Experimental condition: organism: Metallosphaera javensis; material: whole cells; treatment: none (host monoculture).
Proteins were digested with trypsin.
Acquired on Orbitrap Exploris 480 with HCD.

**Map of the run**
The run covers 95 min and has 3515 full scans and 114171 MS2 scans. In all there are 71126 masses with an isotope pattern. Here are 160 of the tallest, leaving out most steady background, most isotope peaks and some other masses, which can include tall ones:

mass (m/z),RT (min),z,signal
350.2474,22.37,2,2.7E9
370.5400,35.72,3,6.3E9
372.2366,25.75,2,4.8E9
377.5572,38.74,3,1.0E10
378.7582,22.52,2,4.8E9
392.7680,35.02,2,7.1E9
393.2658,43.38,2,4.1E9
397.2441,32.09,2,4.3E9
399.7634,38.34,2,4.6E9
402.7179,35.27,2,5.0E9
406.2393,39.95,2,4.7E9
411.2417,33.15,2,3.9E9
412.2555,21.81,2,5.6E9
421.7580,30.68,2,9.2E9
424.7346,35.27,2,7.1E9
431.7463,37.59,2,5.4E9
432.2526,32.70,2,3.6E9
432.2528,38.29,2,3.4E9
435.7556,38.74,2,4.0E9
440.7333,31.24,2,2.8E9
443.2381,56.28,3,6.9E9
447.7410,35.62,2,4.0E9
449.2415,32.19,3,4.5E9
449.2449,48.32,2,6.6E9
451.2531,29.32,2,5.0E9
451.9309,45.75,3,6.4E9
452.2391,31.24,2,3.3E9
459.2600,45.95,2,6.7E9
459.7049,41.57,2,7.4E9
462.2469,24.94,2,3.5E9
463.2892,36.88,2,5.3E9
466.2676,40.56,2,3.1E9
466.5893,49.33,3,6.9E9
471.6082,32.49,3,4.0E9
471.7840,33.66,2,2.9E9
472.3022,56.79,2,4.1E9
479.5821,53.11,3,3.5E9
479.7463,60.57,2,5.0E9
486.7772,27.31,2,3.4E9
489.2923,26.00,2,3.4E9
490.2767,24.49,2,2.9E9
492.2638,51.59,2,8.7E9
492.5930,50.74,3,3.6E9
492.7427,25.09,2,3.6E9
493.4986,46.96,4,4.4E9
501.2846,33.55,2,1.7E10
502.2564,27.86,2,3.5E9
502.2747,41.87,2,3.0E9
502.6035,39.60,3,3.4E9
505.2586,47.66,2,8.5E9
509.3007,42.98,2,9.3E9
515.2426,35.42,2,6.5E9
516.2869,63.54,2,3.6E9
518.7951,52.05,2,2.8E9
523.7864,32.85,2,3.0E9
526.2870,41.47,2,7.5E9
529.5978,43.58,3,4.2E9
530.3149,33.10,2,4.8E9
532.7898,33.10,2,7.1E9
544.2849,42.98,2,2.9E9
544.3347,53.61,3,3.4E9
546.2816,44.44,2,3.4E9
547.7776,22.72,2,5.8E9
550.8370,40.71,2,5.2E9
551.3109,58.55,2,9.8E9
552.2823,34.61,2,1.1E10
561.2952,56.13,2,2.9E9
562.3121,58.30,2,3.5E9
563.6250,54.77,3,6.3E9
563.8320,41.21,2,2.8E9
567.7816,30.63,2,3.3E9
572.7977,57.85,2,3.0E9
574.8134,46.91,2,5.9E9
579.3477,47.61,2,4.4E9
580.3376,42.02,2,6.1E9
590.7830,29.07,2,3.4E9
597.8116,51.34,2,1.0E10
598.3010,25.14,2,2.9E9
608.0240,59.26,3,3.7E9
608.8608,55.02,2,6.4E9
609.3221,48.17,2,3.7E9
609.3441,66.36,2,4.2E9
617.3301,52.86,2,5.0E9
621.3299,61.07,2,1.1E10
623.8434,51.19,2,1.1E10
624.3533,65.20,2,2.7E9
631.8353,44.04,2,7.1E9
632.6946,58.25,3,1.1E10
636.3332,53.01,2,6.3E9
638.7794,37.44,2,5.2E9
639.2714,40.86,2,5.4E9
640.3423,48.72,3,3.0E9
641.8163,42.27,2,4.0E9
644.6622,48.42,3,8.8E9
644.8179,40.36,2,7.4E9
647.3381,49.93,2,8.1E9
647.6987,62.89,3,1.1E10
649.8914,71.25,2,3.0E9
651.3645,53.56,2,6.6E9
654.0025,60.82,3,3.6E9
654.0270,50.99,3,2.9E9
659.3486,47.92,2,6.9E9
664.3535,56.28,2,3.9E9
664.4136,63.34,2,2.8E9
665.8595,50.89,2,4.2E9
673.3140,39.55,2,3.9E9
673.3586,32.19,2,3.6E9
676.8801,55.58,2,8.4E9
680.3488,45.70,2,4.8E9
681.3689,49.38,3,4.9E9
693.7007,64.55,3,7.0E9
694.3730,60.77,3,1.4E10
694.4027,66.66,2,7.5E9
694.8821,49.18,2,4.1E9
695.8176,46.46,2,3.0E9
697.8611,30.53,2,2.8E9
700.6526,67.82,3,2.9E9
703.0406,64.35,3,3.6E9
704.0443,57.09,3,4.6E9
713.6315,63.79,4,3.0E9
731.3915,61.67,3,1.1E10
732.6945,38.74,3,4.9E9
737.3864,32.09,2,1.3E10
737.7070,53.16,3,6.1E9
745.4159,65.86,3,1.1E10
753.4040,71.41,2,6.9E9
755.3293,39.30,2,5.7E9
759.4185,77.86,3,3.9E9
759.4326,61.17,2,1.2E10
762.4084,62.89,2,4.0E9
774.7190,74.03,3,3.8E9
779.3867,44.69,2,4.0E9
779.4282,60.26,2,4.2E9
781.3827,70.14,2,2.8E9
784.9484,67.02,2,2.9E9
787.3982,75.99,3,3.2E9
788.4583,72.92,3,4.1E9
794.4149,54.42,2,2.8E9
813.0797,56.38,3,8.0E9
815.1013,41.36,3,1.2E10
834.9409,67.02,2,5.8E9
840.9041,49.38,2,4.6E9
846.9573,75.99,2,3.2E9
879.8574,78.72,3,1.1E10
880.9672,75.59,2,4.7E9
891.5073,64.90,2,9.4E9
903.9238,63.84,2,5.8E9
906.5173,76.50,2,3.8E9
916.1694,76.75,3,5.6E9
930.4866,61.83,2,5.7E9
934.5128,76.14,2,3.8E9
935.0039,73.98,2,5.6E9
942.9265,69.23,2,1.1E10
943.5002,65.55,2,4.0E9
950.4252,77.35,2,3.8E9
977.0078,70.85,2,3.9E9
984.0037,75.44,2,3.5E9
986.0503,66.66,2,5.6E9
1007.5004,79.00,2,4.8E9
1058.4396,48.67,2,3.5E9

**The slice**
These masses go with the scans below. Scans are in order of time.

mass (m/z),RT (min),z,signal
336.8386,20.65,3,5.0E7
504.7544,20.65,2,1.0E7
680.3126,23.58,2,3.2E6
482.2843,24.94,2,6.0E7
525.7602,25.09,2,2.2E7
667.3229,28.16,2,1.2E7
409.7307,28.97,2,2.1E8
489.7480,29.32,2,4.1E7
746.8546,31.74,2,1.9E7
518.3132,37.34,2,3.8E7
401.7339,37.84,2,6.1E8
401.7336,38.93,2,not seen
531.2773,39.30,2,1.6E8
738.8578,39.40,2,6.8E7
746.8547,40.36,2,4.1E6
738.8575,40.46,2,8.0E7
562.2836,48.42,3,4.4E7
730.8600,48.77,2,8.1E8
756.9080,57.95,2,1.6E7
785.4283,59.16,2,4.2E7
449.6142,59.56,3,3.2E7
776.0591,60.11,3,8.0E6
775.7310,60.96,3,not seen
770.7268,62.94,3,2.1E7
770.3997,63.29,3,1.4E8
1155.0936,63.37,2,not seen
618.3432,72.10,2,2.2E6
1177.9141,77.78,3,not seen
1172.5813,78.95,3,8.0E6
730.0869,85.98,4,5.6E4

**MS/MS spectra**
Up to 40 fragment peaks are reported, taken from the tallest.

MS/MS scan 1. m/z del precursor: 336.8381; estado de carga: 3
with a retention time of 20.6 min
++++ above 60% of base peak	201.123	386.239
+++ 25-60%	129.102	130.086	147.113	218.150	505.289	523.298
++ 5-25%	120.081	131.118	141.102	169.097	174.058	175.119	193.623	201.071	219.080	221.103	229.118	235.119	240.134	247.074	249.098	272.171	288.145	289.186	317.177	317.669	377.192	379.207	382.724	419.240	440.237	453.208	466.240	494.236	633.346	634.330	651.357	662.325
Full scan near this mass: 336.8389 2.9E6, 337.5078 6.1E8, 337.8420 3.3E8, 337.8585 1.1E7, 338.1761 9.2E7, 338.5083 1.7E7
Putative peptide: HSLDHFPR (fairly confident); alternatively EDMKRMAK (doubtful)
Matched peaks for the leading candidate:
120.08 → immonium F
272.17 → y(2)
453.21 → b(4)
175.12 → y(1)
419.24 → y(3)
Probably co-isolated: MDLQHPAAK [z=3] - y(1) 147.11, y(2) 218.15, b(2) 247.07, y(3) 289.19, y(4) 386.24, y(5) 523.30, y(6) 651.36

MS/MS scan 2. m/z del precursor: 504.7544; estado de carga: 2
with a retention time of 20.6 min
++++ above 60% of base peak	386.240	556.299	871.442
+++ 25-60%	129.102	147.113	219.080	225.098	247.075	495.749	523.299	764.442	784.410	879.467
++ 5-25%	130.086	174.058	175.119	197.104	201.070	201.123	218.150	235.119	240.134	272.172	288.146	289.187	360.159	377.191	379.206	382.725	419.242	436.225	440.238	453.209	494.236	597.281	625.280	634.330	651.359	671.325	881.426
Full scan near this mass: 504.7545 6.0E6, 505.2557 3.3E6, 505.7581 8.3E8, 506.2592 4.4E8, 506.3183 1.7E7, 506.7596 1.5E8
The same neutral mass as scan 1, at another charge and at about the same time. Recurring here: scan 1's b(4), y(1), y(2) and y(3).
Putative peptide: HSLDHFPR (confident)
Matched peaks:
871.44 → y(7)
556.30 → y(4)
225.10 → b(2)
495.75 → prec-H2O²⁺
784.41 → y(6)
272.17 → y(2)
671.33 → y(5)
453.21 → b(4)
197.10 → a(2)
436.23 → y(7)²⁺
419.24 → y(3)
175.12 → y(1)

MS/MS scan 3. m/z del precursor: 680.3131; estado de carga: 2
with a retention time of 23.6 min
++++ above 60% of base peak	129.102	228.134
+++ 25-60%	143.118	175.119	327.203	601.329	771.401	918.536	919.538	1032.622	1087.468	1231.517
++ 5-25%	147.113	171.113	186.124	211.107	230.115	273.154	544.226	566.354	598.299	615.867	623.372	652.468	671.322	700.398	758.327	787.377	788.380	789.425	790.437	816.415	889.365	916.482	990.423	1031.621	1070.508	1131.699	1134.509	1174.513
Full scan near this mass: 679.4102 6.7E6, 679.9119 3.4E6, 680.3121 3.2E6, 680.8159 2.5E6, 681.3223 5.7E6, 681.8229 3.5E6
Putative peptide: KGSPTMC[+57.0215]PYYR (confident)
Matched peaks:
1087.47 → y(8)
1231.52 → y(10)
175.12 → y(1)
186.12 → b(2)
598.30 → y(4)
758.33 → y(5)
990.42 → y(7)
889.37 → y(6)
273.15 → b(3)
1174.51 → y(9)

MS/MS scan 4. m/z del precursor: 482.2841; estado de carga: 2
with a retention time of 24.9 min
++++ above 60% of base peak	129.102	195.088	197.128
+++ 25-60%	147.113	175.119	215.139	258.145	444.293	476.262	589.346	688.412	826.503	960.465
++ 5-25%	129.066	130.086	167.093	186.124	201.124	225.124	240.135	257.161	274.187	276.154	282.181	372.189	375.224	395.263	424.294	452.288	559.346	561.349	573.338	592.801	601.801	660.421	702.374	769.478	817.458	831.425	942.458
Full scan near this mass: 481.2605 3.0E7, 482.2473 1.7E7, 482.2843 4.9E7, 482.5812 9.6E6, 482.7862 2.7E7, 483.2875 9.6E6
Putative peptide: HGPIALVEK (confident)
Matched peaks:
129.10 → y(1)-H2O
195.09 → b(2)
589.35 → b(6)
147.11 → y(1)
258.15 → y(2)-H2O
476.26 → b(5)
826.50 → y(8)
688.41 → b(7)
130.09 → y(1)-NH3
769.48 → y(7)
276.15 → y(2)
167.09 → a(2)
375.22 → y(3)
282.18 → int(PIA)
660.42 → a(7)
395.26 → int(PIAL)
561.35 → a(6)
817.46 → b(8)
559.35 → y(5)

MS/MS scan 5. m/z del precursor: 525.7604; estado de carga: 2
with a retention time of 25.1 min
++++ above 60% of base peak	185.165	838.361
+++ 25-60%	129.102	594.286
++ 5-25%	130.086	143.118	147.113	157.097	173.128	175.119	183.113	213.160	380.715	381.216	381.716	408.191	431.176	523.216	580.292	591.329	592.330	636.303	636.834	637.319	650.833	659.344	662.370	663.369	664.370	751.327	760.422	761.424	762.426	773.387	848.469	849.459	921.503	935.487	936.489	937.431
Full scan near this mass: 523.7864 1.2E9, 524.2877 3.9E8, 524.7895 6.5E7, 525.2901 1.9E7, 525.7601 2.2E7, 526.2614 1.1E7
Putative peptide: IVSDLDC[+57.0215]TK (confident)
Matched peaks:
185.17 → a(2)
838.36 → y(7)
129.10 → y(1)-H2O
213.16 → b(2)
636.30 → y(5)
147.11 → y(1)
937.43 → y(8)
408.19 → y(3)
130.09 → y(1)-NH3
523.22 → y(4)
431.18 → int(SDLD)
751.33 → y(6)

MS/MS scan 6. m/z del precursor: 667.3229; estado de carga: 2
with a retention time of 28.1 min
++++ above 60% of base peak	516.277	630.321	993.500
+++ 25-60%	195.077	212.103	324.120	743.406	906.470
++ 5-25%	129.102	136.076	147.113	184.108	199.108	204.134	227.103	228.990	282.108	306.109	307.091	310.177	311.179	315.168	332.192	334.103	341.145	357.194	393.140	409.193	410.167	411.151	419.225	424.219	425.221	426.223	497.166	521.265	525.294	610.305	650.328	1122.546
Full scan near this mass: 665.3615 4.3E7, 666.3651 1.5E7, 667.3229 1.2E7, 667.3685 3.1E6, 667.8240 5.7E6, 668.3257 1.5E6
Putative peptide: NPESYINPSQGK (confident)
Matched peaks:
516.28 → y(5)
630.32 → y(6)
993.50 → y(9)
743.41 → y(7)
212.10 → b(2)
195.08 → b(2)-NH3
324.12 → b(3)-NH3
906.47 → y(8)
136.08 → immonium Y
1122.55 → y(10)
204.13 → y(2)
227.10 → int(PE)
129.10 → y(1)-H2O
610.31 → y(11)²⁺
184.11 → a(2)
411.15 → b(4)-NH3
341.15 → b(3)
199.11 → int(PE-CO)
147.11 → y(1)
332.19 → y(3)
315.17 → y(3)-NH3
410.17 → b(4)-H2O
419.23 → y(4)

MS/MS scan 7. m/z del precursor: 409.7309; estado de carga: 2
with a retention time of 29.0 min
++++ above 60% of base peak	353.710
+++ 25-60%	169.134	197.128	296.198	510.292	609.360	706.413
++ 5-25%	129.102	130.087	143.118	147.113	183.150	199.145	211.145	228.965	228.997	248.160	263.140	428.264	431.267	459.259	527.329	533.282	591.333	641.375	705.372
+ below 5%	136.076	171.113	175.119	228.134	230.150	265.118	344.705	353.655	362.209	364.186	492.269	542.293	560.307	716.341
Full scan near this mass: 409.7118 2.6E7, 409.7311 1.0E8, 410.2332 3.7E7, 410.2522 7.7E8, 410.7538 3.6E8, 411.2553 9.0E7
Putative peptide: INVM[+15.9949]GLR (leaning)
Matched peaks:
641.38 → y(6)-CH4SO
527.33 → y(5)-CH4SO
705.37 → y(6)
591.33 → y(5)
428.26 → y(4)-CH4SO
228.13 → b(2)
175.12 → y(1)

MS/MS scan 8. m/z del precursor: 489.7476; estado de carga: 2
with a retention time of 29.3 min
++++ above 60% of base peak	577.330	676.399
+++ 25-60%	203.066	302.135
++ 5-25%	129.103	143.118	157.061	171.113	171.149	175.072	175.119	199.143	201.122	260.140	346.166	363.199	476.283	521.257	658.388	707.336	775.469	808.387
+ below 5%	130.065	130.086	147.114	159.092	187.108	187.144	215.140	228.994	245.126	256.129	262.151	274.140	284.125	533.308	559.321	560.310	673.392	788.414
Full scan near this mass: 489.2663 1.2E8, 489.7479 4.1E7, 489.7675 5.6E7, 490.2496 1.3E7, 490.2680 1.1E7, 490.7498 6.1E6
Putative peptide: GLTWSSAEK (fairly confident)
Matched peaks:
143.12 → a(2)
521.26 → y(5)
808.39 → y(7)
707.34 → y(6)
171.11 → b(2)
129.10 → y(1)-H2O
147.11 → y(1)
130.09 → y(1)-NH3
159.09 → immonium W
Probably co-isolated: SDVVTLTSR [z=2] - y(1) 175.12, b(2) 203.07, y(2) 262.15, b(3) 302.14, y(3) 363.20, y(4) 476.28, y(5) 577.33, y(6) 676.40, y(7) 775.47

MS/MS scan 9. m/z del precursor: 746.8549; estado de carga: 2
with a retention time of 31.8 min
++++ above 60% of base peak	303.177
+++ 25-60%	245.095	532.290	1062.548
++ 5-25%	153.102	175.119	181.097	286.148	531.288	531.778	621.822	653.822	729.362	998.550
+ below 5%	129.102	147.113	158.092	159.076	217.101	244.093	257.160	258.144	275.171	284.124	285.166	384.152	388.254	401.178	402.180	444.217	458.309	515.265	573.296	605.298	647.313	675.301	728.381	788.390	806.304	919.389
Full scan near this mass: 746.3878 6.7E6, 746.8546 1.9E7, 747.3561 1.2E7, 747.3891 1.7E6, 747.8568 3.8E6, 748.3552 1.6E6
Putative peptide: GEPM[+15.9949]PSTM[+15.9949]ELIQK (confident)
Matched peaks:
1062.55 → y(9)
998.55 → y(9)-CH4SO
653.82 → y(11)²⁺
621.82 → y(11)-CH4SO²⁺
531.78 → y(9)²⁺
258.14 → y(2)-NH3
147.11 → y(1)
275.17 → y(2)
129.10 → y(1)-H2O
284.12 → b(3)
257.16 → y(2)-H2O
573.30 → y(10)-CH4SO²⁺
388.25 → y(3)
605.30 → y(10)²⁺
159.08 → a(2)

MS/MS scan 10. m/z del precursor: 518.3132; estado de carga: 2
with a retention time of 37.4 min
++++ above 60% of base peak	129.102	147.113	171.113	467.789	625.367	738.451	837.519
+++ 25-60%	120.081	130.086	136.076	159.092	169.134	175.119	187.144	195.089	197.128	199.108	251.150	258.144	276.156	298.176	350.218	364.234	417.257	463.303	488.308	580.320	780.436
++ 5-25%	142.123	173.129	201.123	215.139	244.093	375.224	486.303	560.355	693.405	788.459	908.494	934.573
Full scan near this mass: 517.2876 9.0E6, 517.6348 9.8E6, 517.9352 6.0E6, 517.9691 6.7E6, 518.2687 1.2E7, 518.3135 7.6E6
Putative peptide: TPVIHLVEK (confident)
Matched peaks:
467.79 → y(8)²⁺
738.45 → y(6)
129.10 → y(1)-H2O
625.37 → y(5)
171.11 → a(2)
837.52 → y(7)
147.11 → y(1)
169.13 → int(PV-CO)
197.13 → int(PV)
199.11 → b(2)
350.22 → int(VIH)
251.15 → int(IH)
130.09 → y(1)-NH3
258.14 → y(2)-H2O
488.31 → y(4)
298.18 → b(3)
276.16 → y(2)
463.30 → int(VIHL)
364.23 → int(IHL)
375.22 → y(3)
560.36 → int(PVIHL)
934.57 → y(8)

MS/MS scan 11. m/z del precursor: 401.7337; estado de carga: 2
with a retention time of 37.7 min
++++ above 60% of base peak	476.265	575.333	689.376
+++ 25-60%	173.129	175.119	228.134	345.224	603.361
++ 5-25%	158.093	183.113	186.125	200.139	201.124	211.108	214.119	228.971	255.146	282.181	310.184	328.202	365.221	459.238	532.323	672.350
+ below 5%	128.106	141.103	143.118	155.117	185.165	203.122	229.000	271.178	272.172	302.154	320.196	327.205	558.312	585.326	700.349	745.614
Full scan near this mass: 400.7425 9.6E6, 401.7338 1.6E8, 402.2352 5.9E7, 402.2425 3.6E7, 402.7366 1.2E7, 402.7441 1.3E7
Putative peptide: INVMGLR (fairly confident)
Matched peaks:
689.38 → y(6)
575.33 → y(5)
476.27 → y(4)
228.13 → b(2)
345.22 → y(3)
175.12 → y(1)
672.35 → y(6)-NH3
211.11 → b(2)-NH3
200.14 → a(2)
328.20 → y(3)-NH3
459.24 → y(4)-NH3
158.09 → y(1)-NH3
186.13 → int(NV-CO)
214.12 → int(NV)
271.18 → y(2)-NH3
558.31 → y(5)-NH3
302.15 → int(MGL)
327.21 → b(3)

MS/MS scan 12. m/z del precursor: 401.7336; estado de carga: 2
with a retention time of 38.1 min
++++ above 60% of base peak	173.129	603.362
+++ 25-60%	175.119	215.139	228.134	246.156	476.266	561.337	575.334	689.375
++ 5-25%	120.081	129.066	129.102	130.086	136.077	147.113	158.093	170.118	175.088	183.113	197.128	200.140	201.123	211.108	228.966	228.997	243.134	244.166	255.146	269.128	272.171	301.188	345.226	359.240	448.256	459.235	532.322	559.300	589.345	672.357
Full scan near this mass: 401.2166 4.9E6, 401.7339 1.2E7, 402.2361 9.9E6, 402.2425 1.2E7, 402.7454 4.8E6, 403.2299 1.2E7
The same precursor as scan 11 and at about the same time. Shared peaks include scan 11's b(2), y(1), y(3), y(4), y(5) and y(6).
Putative peptide: INVMGLR (fairly confident)
Matched peaks:
689.38 → y(6)
175.12 → y(1)
575.33 → y(5)
476.27 → y(4)
228.13 → b(2)
345.23 → y(3)
672.36 → y(6)-NH3
158.09 → y(1)-NH3
211.11 → b(2)-NH3
459.24 → y(4)-NH3
200.14 → a(2)

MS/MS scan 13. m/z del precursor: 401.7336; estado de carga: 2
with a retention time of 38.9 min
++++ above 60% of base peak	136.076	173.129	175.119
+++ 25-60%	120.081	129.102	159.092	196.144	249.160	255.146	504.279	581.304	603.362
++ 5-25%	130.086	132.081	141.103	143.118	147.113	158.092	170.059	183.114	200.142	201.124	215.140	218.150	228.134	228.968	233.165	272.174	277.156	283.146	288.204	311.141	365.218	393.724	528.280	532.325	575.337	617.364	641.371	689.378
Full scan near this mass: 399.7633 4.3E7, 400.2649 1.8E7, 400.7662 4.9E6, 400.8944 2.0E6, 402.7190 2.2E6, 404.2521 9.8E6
Same precursor as scan 12. Recurring here: scan 12's b(2), y(1), y(5) and y(6).
Putative peptide: INVMGLR (tentative)
Matched peaks:
175.12 → y(1)
689.38 → y(6)
158.09 → y(1)-NH3
288.20 → y(2)
200.14 → a(2)
575.34 → y(5)
228.13 → b(2)

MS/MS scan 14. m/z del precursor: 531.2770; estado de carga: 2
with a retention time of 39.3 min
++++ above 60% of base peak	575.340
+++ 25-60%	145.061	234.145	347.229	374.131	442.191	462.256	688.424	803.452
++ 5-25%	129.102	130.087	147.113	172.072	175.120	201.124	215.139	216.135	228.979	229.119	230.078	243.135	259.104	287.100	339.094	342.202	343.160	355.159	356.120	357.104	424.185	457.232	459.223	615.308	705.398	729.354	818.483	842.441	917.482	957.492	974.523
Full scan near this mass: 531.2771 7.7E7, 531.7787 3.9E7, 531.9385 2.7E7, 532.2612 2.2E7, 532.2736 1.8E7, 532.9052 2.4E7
Putative peptide: SGNDIIDLSK (confident)
Matched peaks:
575.34 → y(5)
462.26 → y(4)
234.15 → y(2)
145.06 → b(2)
688.42 → y(6)
374.13 → b(4)
347.23 → y(3)
803.45 → y(7)
147.11 → y(1)
230.08 → int(ND)
229.12 → int(DI)
129.10 → y(1)-H2O
342.20 → int(DII)
259.10 → b(3)
357.10 → b(4)-NH3
201.12 → int(LS)
130.09 → y(1)-NH3
343.16 → int(NDI)
216.14 → y(2)-H2O
457.23 → int(DIID)
287.10 → int(GND)
172.07 → int(GN)
356.12 → b(4)-H2O
974.52 → y(9)
957.49 → y(9)-NH3

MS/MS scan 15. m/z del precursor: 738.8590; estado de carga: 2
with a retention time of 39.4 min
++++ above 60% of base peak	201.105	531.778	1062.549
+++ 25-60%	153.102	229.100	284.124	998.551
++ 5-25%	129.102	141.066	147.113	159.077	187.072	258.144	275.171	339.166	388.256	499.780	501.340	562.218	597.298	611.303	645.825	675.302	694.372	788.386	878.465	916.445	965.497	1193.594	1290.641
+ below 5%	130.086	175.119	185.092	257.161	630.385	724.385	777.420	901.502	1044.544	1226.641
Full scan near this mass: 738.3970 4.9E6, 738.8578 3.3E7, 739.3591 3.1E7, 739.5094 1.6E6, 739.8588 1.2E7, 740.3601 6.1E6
Compared with scan 9, this peptide measures about 15.99 Da lighter. Shared peaks include that scan's b(3), y(1), y(2), y(3), y(9) and y(9)²⁺. Moved by the same mass, divided by the ion's charge: that scan's y(10)²⁺ to 597.30, y(11)²⁺ to 645.83.
Putative peptide: GEPMPSTM[+15.9949]ELIQK (confident)
Matched peaks:
1062.55 → y(9)
531.78 → y(9)²⁺
201.11 → int(PM-CO)
998.55 → y(9)-CH4SO
284.12 → b(3)
229.10 → int(PM)
675.30 → int(PSTM[+15.9949]EL)
965.50 → y(8)
187.07 → b(2)
159.08 → a(2)
562.22 → int(PSTM[+15.9949]E)
878.47 → y(7)
499.78 → y(9)-CH4SO²⁺
275.17 → y(2)
147.11 → y(1)
258.14 → y(2)-NH3
129.10 → y(1)-H2O
597.30 → y(10)²⁺
1193.59 → y(10)
501.34 → y(4)
388.26 → y(3)
645.83 → y(11)²⁺
1290.64 → y(11)
1226.64 → y(11)-CH4SO
185.09 → int(PS)
1044.54 → y(9)-H2O
901.50 → y(8)-CH4SO
257.16 → y(2)-H2O
777.42 → y(6)
630.39 → y(5)
130.09 → y(1)-NH3

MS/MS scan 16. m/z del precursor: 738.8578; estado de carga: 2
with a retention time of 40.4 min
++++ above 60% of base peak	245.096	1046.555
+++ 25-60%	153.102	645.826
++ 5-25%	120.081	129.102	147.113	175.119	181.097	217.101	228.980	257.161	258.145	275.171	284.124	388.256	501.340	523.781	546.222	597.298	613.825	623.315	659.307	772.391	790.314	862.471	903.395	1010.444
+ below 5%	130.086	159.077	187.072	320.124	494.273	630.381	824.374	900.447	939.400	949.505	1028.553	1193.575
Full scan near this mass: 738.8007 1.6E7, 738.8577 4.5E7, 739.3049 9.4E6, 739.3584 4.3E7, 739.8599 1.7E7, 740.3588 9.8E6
The same precursor as scan 15. A modification may sit on another residue here, which would move the fragments between the two sites. Recurring here: that scan's b(3), y(1), y(2), y(3), y(4), y(5), y(10)²⁺ and y(11)²⁺.
Putative peptide: GEPM[+15.9949]PSTMELIQK (confident)
Matched peaks:
1046.56 → y(9)
245.10 → int(PM[+15.9949])
645.83 → y(11)²⁺
659.31 → int(PSTMEL)
613.83 → y(11)-CH4SO²⁺
147.11 → y(1)
258.15 → y(2)-NH3
275.17 → y(2)
217.10 → int(PM[+15.9949]-CO)
546.22 → int(PSTME)
597.30 → y(10)²⁺
129.10 → y(1)-H2O
501.34 → y(4)
523.78 → y(9)²⁺
284.12 → b(3)
257.16 → y(2)-H2O
862.47 → y(7)
388.26 → y(3)
159.08 → a(2)
949.51 → y(8)
187.07 → b(2)
630.38 → y(5)
130.09 → y(1)-NH3
1028.55 → y(9)-H2O

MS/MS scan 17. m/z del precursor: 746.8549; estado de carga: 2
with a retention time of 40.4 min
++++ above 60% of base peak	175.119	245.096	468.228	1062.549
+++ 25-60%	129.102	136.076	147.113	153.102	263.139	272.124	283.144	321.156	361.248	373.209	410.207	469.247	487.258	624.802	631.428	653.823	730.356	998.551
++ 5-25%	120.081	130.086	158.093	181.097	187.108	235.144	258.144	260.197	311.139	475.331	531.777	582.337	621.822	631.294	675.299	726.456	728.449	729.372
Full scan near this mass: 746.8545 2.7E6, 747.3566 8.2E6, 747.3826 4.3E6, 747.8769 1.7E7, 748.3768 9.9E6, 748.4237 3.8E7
Same precursor as scan 9, but 9 min later. Shared peaks include scan 9's y(1), y(9), y(9)²⁺ and y(11)²⁺.
Putative peptide: GEPM[+15.9949]PSTM[+15.9949]ELIQK (fairly confident)
Matched peaks:
1062.55 → y(9)
998.55 → y(9)-CH4SO
129.10 → y(1)-H2O
147.11 → y(1)
653.82 → y(11)²⁺
621.82 → y(11)-CH4SO²⁺
258.14 → y(2)-NH3
531.78 → y(9)²⁺
130.09 → y(1)-NH3

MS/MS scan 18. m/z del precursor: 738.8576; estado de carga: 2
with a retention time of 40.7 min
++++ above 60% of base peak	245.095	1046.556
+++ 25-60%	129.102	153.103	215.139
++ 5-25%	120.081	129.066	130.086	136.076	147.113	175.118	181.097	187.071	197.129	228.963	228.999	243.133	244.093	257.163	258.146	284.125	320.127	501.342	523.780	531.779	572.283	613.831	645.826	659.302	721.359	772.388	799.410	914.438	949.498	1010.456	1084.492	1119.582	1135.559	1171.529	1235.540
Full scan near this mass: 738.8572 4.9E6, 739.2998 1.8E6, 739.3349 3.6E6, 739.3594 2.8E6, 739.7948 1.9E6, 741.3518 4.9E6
Same precursor as scan 16 and at about the same time. The peaks in common include that scan's b(2), b(3), y(1), y(4), y(8), y(9), y(9)²⁺ and y(11)²⁺.
Putative peptide: GEPM[+15.9949]PSTMELIQK (confident)
Matched peaks:
1046.56 → y(9)
129.10 → y(1)-H2O
147.11 → y(1)
645.83 → y(11)²⁺
130.09 → y(1)-NH3
258.15 → y(2)-NH3
284.13 → b(3)
523.78 → y(9)²⁺
949.50 → y(8)
613.83 → y(11)-CH4SO²⁺
257.16 → y(2)-H2O
187.07 → b(2)
501.34 → y(4)
320.13 → int(STM)

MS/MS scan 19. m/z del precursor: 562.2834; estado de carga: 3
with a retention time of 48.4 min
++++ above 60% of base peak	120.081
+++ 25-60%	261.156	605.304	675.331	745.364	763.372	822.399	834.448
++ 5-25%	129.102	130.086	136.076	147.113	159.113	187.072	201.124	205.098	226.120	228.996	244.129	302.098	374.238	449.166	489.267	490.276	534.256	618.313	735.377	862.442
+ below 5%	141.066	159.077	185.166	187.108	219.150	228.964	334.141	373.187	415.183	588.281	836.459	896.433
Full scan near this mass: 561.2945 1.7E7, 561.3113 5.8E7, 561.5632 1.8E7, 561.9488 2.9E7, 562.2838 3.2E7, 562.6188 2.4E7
Putative peptide: RYGLDASVFGEDINK isolated at M+1 (confident)
Matched peaks:
120.08 → immonium F
745.36 → b(7)-H2O
763.37 → b(7)
605.30 → b(5)
675.33 → y(6)
822.40 → y(7)
834.45 → a(8)
261.16 → y(2)
862.44 → b(8)
129.10 → y(1)-H2O
490.28 → b(4)
735.38 → a(7)
302.10 → int(GED)
136.08 → immonium Y
449.17 → int(FGED)
374.24 → y(3)
147.11 → y(1)
159.11 → int(SV-CO)
618.31 → y(5)
205.10 → int(FG)
244.13 → y(2)-NH3
489.27 → y(4)
130.09 → y(1)-NH3
187.07 → int(DA)
373.19 → b(7)-H2O²⁺
159.08 → int(AS)
588.28 → b(5)-NH3
415.18 → int(GEDI)
334.14 → int(FGE)
187.11 → int(SV)
141.07 → int(AS-H2O)

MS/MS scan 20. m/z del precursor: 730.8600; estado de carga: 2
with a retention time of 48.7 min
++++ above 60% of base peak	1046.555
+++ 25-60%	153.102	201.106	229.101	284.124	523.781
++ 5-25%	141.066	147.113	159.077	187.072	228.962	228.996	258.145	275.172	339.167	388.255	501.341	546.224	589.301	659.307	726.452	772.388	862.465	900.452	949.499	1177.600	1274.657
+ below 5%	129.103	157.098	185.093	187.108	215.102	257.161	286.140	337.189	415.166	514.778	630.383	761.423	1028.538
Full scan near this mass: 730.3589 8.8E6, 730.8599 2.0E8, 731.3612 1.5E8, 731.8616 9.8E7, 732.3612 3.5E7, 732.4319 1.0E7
Relative to scan 18, the neutral mass is about 16.00 Da lighter. Recurring here: scan 18's b(2), b(3), y(1), y(4), y(8), y(9) and y(9)²⁺.
Putative peptide: GEPMPSTMELIQK (confident)
Matched peaks:
1046.56 → y(9)
201.11 → int(PM-CO)
523.78 → y(9)²⁺
229.10 → int(PM)
284.12 → b(3)
659.31 → int(PSTMEL)
949.50 → y(8)
546.22 → int(PSTME)
159.08 → a(2)
862.47 → y(7)
187.07 → b(2)
1274.66 → y(11)
147.11 → y(1)
501.34 → y(4)
1177.60 → y(10)
258.15 → y(2)-NH3
388.26 → y(3)
275.17 → y(2)
589.30 → y(10)²⁺
630.38 → y(5)
1028.54 → y(9)-H2O
129.10 → y(1)-H2O
761.42 → y(6)
185.09 → int(PS)
286.14 → int(PST)
257.16 → y(2)-H2O
514.78 → y(9)-H2O²⁺
157.10 → int(PS-CO)
415.17 → b(4)

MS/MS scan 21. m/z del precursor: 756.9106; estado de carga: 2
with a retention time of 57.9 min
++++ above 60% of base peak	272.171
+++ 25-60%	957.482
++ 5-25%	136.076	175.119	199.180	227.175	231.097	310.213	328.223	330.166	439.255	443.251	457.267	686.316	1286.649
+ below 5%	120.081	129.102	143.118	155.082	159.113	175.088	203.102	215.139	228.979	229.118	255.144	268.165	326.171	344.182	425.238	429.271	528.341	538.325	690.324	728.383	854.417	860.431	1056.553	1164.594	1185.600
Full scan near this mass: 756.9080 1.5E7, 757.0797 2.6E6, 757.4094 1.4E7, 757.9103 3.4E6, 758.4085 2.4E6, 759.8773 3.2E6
Putative peptide: none found

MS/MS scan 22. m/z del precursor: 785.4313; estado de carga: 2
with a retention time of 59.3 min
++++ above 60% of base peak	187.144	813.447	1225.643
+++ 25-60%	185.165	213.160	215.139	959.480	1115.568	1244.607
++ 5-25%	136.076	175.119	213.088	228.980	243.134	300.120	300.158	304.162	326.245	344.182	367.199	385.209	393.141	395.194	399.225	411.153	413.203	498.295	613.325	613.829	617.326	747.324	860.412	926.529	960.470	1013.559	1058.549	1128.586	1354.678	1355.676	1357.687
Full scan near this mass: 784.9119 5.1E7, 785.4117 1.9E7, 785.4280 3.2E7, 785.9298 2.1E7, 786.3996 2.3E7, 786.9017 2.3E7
Putative peptide: LVIEGVVLNAEEER (confident)
Matched peaks:
959.48 → y(8)
213.16 → b(2)
1115.57 → y(10)
185.17 → a(2)
1244.61 → y(11)
860.41 → y(7)
1357.69 → y(12)
747.32 → y(6)
175.12 → y(1)
385.21 → int(EGVV)
399.23 → int(VIEG)
1058.55 → y(9)
300.16 → int(IEG)
326.25 → b(3)
304.16 → y(2)
Probably co-isolated: TLEPDSLPVELAER [z=2] - b(2) 215.14, b(3) 344.18, y(5) 617.33, y(7) 813.45, y(8) 926.53, y(9) 1013.56, y(10) 1128.59, y(11) 1225.64, y(12) 1354.68

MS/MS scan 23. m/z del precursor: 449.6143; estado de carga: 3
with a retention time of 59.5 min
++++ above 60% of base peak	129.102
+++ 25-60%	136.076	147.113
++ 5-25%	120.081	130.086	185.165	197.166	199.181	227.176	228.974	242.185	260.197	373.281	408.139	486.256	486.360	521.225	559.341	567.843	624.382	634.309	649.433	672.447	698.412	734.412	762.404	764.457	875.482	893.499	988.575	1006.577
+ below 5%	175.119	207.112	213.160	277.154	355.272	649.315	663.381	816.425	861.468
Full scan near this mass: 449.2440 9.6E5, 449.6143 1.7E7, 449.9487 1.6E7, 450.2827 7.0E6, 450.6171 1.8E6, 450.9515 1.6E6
Putative peptide: VIKLEDYILLK (confident)
Matched peaks:
129.10 → y(1)-H2O
136.08 → immonium Y
147.11 → y(1)
1006.58 → y(8)
185.17 → a(2)
260.20 → y(2)
567.84 → y(9)²⁺
373.28 → y(3)
130.09 → y(1)-NH3
893.50 → y(7)
242.19 → y(2)-H2O
875.48 → y(7)-H2O
486.36 → y(4)
199.18 → int(IL-CO)
227.18 → int(IL)
521.23 → int(LEDY)
486.26 → int(KLED)
764.46 → y(6)
698.41 → b(6)
408.14 → int(EDY)
624.38 → y(10)²⁺
649.43 → y(5)
988.58 → y(8)-H2O
213.16 → b(2)
861.47 → b(7)
355.27 → y(3)-H2O
277.15 → int(YI)

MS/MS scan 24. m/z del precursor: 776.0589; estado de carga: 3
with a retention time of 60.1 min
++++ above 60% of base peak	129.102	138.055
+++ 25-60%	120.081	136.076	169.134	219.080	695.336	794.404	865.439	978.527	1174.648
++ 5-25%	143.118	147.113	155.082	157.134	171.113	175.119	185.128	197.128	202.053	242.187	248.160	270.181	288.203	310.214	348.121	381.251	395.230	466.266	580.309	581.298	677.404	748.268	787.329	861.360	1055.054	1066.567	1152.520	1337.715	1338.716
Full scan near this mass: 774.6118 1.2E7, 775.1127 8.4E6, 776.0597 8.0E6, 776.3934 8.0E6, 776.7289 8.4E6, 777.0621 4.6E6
Putative peptide: AM[+15.9949]EEDGVLKYPVIAVN[+0.9840]NAFTK (leaning); alternatively AM[+15.9949]EEDGVLKYPVIAVNN[+0.9840]AFTK (doubtful)
Matched peaks for the leading candidate:
129.10 → y(1)-H2O
695.34 → y(6)
136.08 → immonium Y
865.44 → y(8)
978.53 → y(9)
1174.65 → y(11)
794.40 → y(7)
169.13 → int(PV-CO)
120.08 → immonium F
219.08 → b(2)
197.13 → int(PV)
242.19 → int(LK)
580.31 → y(5)
466.27 → y(4)
155.08 → b(2)-CH4SO
147.11 → y(1)
143.12 → int(AV-CO)
248.16 → y(2)
395.23 → y(3)
1338.72 → y(12)+i
171.11 → int(AV)
1152.52 → b(10)
270.18 → int(GVL)
348.12 → b(3)
185.13 → int(IA)
1337.72 → y(12)
861.36 → b(8)
310.21 → int(PVI)
157.13 → int(IA-CO)
381.25 → int(PVIA)

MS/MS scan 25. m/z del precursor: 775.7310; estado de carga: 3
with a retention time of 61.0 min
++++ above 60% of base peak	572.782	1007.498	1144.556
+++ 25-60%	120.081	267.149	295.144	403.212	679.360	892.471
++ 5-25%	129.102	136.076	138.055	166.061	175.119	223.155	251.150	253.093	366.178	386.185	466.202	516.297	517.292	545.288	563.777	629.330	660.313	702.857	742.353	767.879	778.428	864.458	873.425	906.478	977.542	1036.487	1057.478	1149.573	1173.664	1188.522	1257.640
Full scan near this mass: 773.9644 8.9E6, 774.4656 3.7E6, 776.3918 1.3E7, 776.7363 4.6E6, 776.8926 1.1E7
Putative peptide: AM[+15.9949]EEDGVLKYPVIAVNNAFTK (tentative)
Matched peaks:
120.08 → immonium F
136.08 → immonium Y
129.10 → y(1)-H2O
1173.66 → y(11)
864.46 → y(8)
977.54 → y(9)

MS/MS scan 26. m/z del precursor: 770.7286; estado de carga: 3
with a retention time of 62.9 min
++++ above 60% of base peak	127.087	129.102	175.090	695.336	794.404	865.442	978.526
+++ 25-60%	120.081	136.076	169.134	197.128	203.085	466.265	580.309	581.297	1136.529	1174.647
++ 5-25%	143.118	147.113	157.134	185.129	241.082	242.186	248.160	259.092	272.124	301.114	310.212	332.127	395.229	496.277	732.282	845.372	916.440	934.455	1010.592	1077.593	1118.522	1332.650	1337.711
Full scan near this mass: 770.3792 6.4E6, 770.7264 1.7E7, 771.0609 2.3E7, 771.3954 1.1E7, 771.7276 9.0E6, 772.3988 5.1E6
Putative peptide: AMEEDGVLKYPVIAVN[+0.9840]NAFTK (leaning); alternatively AMEEDGVLKYPVIAVNN[+0.9840]AFTK (doubtful)
Matched peaks for the leading candidate:
175.09 → a(2)
129.10 → y(1)-H2O
695.34 → y(6)
865.44 → y(8)
794.40 → y(7)
978.53 → y(9)
136.08 → immonium Y
1174.65 → y(11)
203.09 → b(2)
1136.53 → b(10)
466.27 → y(4)
169.13 → int(PV-CO)
197.13 → int(PV)
580.31 → y(5)
120.08 → immonium F
242.19 → int(LK)
248.16 → y(2)
395.23 → y(3)
1332.65 → b(12)
1337.71 → y(12)
147.11 → y(1)
732.28 → b(7)
332.13 → b(3)
272.12 → int(DGV)
301.11 → int(N[+0.9840]NA)
845.37 → b(8)
259.09 → int(EE)
185.13 → int(IA)
1077.59 → y(10)
241.08 → int(EE-H2O)
310.21 → int(PVI)
1118.52 → b(10)-H2O
157.13 → int(IA-CO)

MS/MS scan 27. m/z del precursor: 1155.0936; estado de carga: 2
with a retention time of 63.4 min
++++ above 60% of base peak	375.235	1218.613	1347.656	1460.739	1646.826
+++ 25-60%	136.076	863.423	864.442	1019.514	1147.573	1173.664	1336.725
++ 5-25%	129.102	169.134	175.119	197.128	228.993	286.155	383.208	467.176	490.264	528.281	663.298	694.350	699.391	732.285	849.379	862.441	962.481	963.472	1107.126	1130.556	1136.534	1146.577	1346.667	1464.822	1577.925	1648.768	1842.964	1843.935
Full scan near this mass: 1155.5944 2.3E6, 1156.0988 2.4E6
Putative peptide: AMEEDGVLKYPVIAVNNAFTK (fairly confident)
Matched peaks:
1173.66 → y(11)
864.44 → y(8)
1336.73 → y(12)
136.08 → immonium Y
1136.53 → b(10)
732.29 → b(7)
129.10 → y(1)-H2O
1843.94 → b(17)
1464.82 → y(13)
1577.93 → y(14)
1146.58 → prec-NH3²⁺
694.35 → y(6)

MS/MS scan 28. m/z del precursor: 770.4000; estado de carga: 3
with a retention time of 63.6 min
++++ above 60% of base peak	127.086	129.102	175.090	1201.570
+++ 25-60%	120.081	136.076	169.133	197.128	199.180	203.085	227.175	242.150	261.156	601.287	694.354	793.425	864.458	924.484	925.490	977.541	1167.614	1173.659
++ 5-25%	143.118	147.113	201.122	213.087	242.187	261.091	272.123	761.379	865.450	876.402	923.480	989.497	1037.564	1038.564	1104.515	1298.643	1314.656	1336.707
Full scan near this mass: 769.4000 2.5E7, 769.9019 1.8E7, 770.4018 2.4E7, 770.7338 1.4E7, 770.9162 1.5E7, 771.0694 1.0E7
Same neutral mass as scan 27, in a different charge state and at about the same time. Recurring here: that scan's y(6), y(8), y(11) and y(12).
Putative peptide: AMEEDGVLKYPVIAVNNAFTK (fairly confident)
Matched peaks:
175.09 → a(2)
129.10 → y(1)-H2O
864.46 → y(8)
1173.66 → y(11)
136.08 → immonium Y
203.09 → b(2)
694.35 → y(6)
793.43 → y(7)
977.54 → y(9)
120.08 → immonium F
1314.66 → b(12)-H2O
147.11 → y(1)
1336.71 → y(12)
272.12 → int(DGV)
865.45 → b(16)²⁺

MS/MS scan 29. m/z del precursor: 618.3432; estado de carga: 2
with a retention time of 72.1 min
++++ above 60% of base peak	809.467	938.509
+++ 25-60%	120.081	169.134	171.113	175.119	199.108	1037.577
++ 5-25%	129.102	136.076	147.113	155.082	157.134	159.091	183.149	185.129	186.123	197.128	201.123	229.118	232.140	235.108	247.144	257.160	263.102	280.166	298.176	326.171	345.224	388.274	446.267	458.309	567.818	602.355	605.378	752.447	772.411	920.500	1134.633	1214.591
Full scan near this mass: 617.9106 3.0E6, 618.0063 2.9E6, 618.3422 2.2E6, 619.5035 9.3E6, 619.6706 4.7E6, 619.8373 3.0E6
Putative peptide: TPVEGFFIIGR (confident)
Matched peaks:
938.51 → y(8)
809.47 → y(7)
1037.58 → y(9)
169.13 → int(PV-CO)
171.11 → a(2)
199.11 → b(2)
120.08 → immonium F
175.12 → y(1)
197.13 → int(PV)
605.38 → y(5)
298.18 → b(3)
920.50 → y(8)-H2O
752.45 → y(6)
201.12 → int(VE-CO)
232.14 → y(2)
326.17 → int(PVE)
280.17 → b(3)-H2O
567.82 → y(10)²⁺
458.31 → y(4)
345.22 → y(3)
229.12 → int(VE)
1134.63 → y(10)

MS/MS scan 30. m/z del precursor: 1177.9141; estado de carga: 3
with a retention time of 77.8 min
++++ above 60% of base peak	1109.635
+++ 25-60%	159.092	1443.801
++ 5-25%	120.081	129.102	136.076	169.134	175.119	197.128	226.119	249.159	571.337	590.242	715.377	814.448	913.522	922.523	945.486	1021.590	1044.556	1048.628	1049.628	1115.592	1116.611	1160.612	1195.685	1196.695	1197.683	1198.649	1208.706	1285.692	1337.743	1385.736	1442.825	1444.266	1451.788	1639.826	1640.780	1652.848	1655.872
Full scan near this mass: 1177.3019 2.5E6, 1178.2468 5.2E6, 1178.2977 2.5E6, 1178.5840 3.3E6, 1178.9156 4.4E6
Putative peptide: AATATSGPGFSLM[+15.9949]AEGIGWAGMNEVPVVVTYYIR (tentative); alternatively AATATSGPGFSLMAEGIGWAGM[+15.9949]NEVPVVVTYYIR (tentative)
Matched peaks for the leading candidate:
1109.64 → y(9)
159.09 → immonium W
136.08 → immonium Y
175.12 → y(1)
1208.71 → y(10)
715.38 → y(5)
814.45 → y(6)
913.52 → y(7)
226.12 → b(3)-H2O
1451.79 → y(12)
120.08 → immonium F
169.13 → int(VP-CO)
197.13 → int(VP)
1337.74 → y(11)

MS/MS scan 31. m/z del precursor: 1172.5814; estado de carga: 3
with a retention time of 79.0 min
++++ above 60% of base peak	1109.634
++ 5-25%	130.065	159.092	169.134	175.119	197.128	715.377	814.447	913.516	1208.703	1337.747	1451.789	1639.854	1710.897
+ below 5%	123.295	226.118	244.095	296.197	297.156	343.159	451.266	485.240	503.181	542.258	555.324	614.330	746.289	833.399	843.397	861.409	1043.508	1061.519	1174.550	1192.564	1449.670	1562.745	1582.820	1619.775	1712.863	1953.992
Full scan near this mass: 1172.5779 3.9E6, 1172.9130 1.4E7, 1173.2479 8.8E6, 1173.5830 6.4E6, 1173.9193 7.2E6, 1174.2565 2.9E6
Putative peptide: AATATSGPGFSLMAEGIGWAGMNEVPVVVTYYIR (confident)
Matched peaks:
1109.63 → y(9)
159.09 → immonium W
1639.85 → y(14)
1208.70 → y(10)
1451.79 → y(12)
715.38 → y(5)
814.45 → y(6)
913.52 → y(7)
1710.90 → y(15)
1337.75 → y(11)
175.12 → y(1)
197.13 → int(VP)
169.13 → int(VP-CO)
296.20 → int(VPV)
1043.51 → b(12)-H2O
1449.67 → b(16)
244.10 → int(NE)
614.33 → y(4)
451.27 → y(3)
542.26 → b(7)-H2O
861.41 → b(10)
226.12 → b(3)-H2O
297.16 → b(4)-H2O
843.40 → b(10)-H2O
1582.82 → y(13)
1061.52 → b(12)
1619.78 → b(18)
1192.56 → b(13)
1174.55 → b(13)-H2O
485.24 → b(6)-H2O
555.32 → y(9)²⁺
1953.99 → y(17)
343.16 → int(NEV)
1562.75 → b(17)

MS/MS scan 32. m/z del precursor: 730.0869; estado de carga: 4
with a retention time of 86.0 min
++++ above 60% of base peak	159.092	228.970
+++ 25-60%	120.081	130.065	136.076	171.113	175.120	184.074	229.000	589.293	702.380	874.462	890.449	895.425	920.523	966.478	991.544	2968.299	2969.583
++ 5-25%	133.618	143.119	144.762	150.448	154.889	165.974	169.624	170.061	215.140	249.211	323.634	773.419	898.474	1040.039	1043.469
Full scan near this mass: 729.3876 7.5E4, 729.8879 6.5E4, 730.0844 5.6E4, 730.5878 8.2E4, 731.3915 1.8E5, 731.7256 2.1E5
Putative peptide: unassigned

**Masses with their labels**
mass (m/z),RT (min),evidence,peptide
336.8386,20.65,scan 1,HSLDHFPR
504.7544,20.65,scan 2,HSLDHFPR
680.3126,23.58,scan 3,KGSPTMC[+57.0215]PYYR
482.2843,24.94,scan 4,HGPIALVEK
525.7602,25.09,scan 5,IVSDLDC[+57.0215]TK
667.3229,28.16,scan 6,NPESYINPSQGK
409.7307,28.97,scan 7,INVM[+15.9949]GLR (uncertain)
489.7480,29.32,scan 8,GLTWSSAEK
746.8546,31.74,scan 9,GEPM[+15.9949]PSTM[+15.9949]ELIQK
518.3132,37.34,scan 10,TPVIHLVEK
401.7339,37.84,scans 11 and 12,INVMGLR
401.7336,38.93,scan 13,INVMGLR (uncertain)
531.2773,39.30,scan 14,SGNDIIDLSK
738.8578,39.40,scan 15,GEPMPSTM[+15.9949]ELIQK
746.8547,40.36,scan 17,GEPM[+15.9949]PSTM[+15.9949]ELIQK
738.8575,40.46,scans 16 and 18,GEPM[+15.9949]PSTMELIQK
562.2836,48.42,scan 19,RYGLDASVFGEDINK isolated at M+1
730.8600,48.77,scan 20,GEPMPSTMELIQK
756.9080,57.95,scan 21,not assigned
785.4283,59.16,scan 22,LVIEGVVLNAEEER
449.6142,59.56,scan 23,VIKLEDYILLK
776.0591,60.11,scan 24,AM[+15.9949]EEDGVLKYPVIAVN[+0.9840]NAFTK (site uncertain)
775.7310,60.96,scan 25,AM[+15.9949]EEDGVLKYPVIAVNNAFTK (uncertain)
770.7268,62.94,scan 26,AMEEDGVLKYPVIAVN[+0.9840]NAFTK (site uncertain)
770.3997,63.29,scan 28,AMEEDGVLKYPVIAVNNAFTK
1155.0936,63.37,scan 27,AMEEDGVLKYPVIAVNNAFTK
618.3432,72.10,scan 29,TPVEGFFIIGR
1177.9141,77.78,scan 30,AATATSGPGFSLM[+15.9949]AEGIGWAGMNEVPVVVTYYIR (site uncertain)
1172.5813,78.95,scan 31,AATATSGPGFSLMAEGIGWAGMNEVPVVVTYYIR
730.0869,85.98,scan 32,not assigned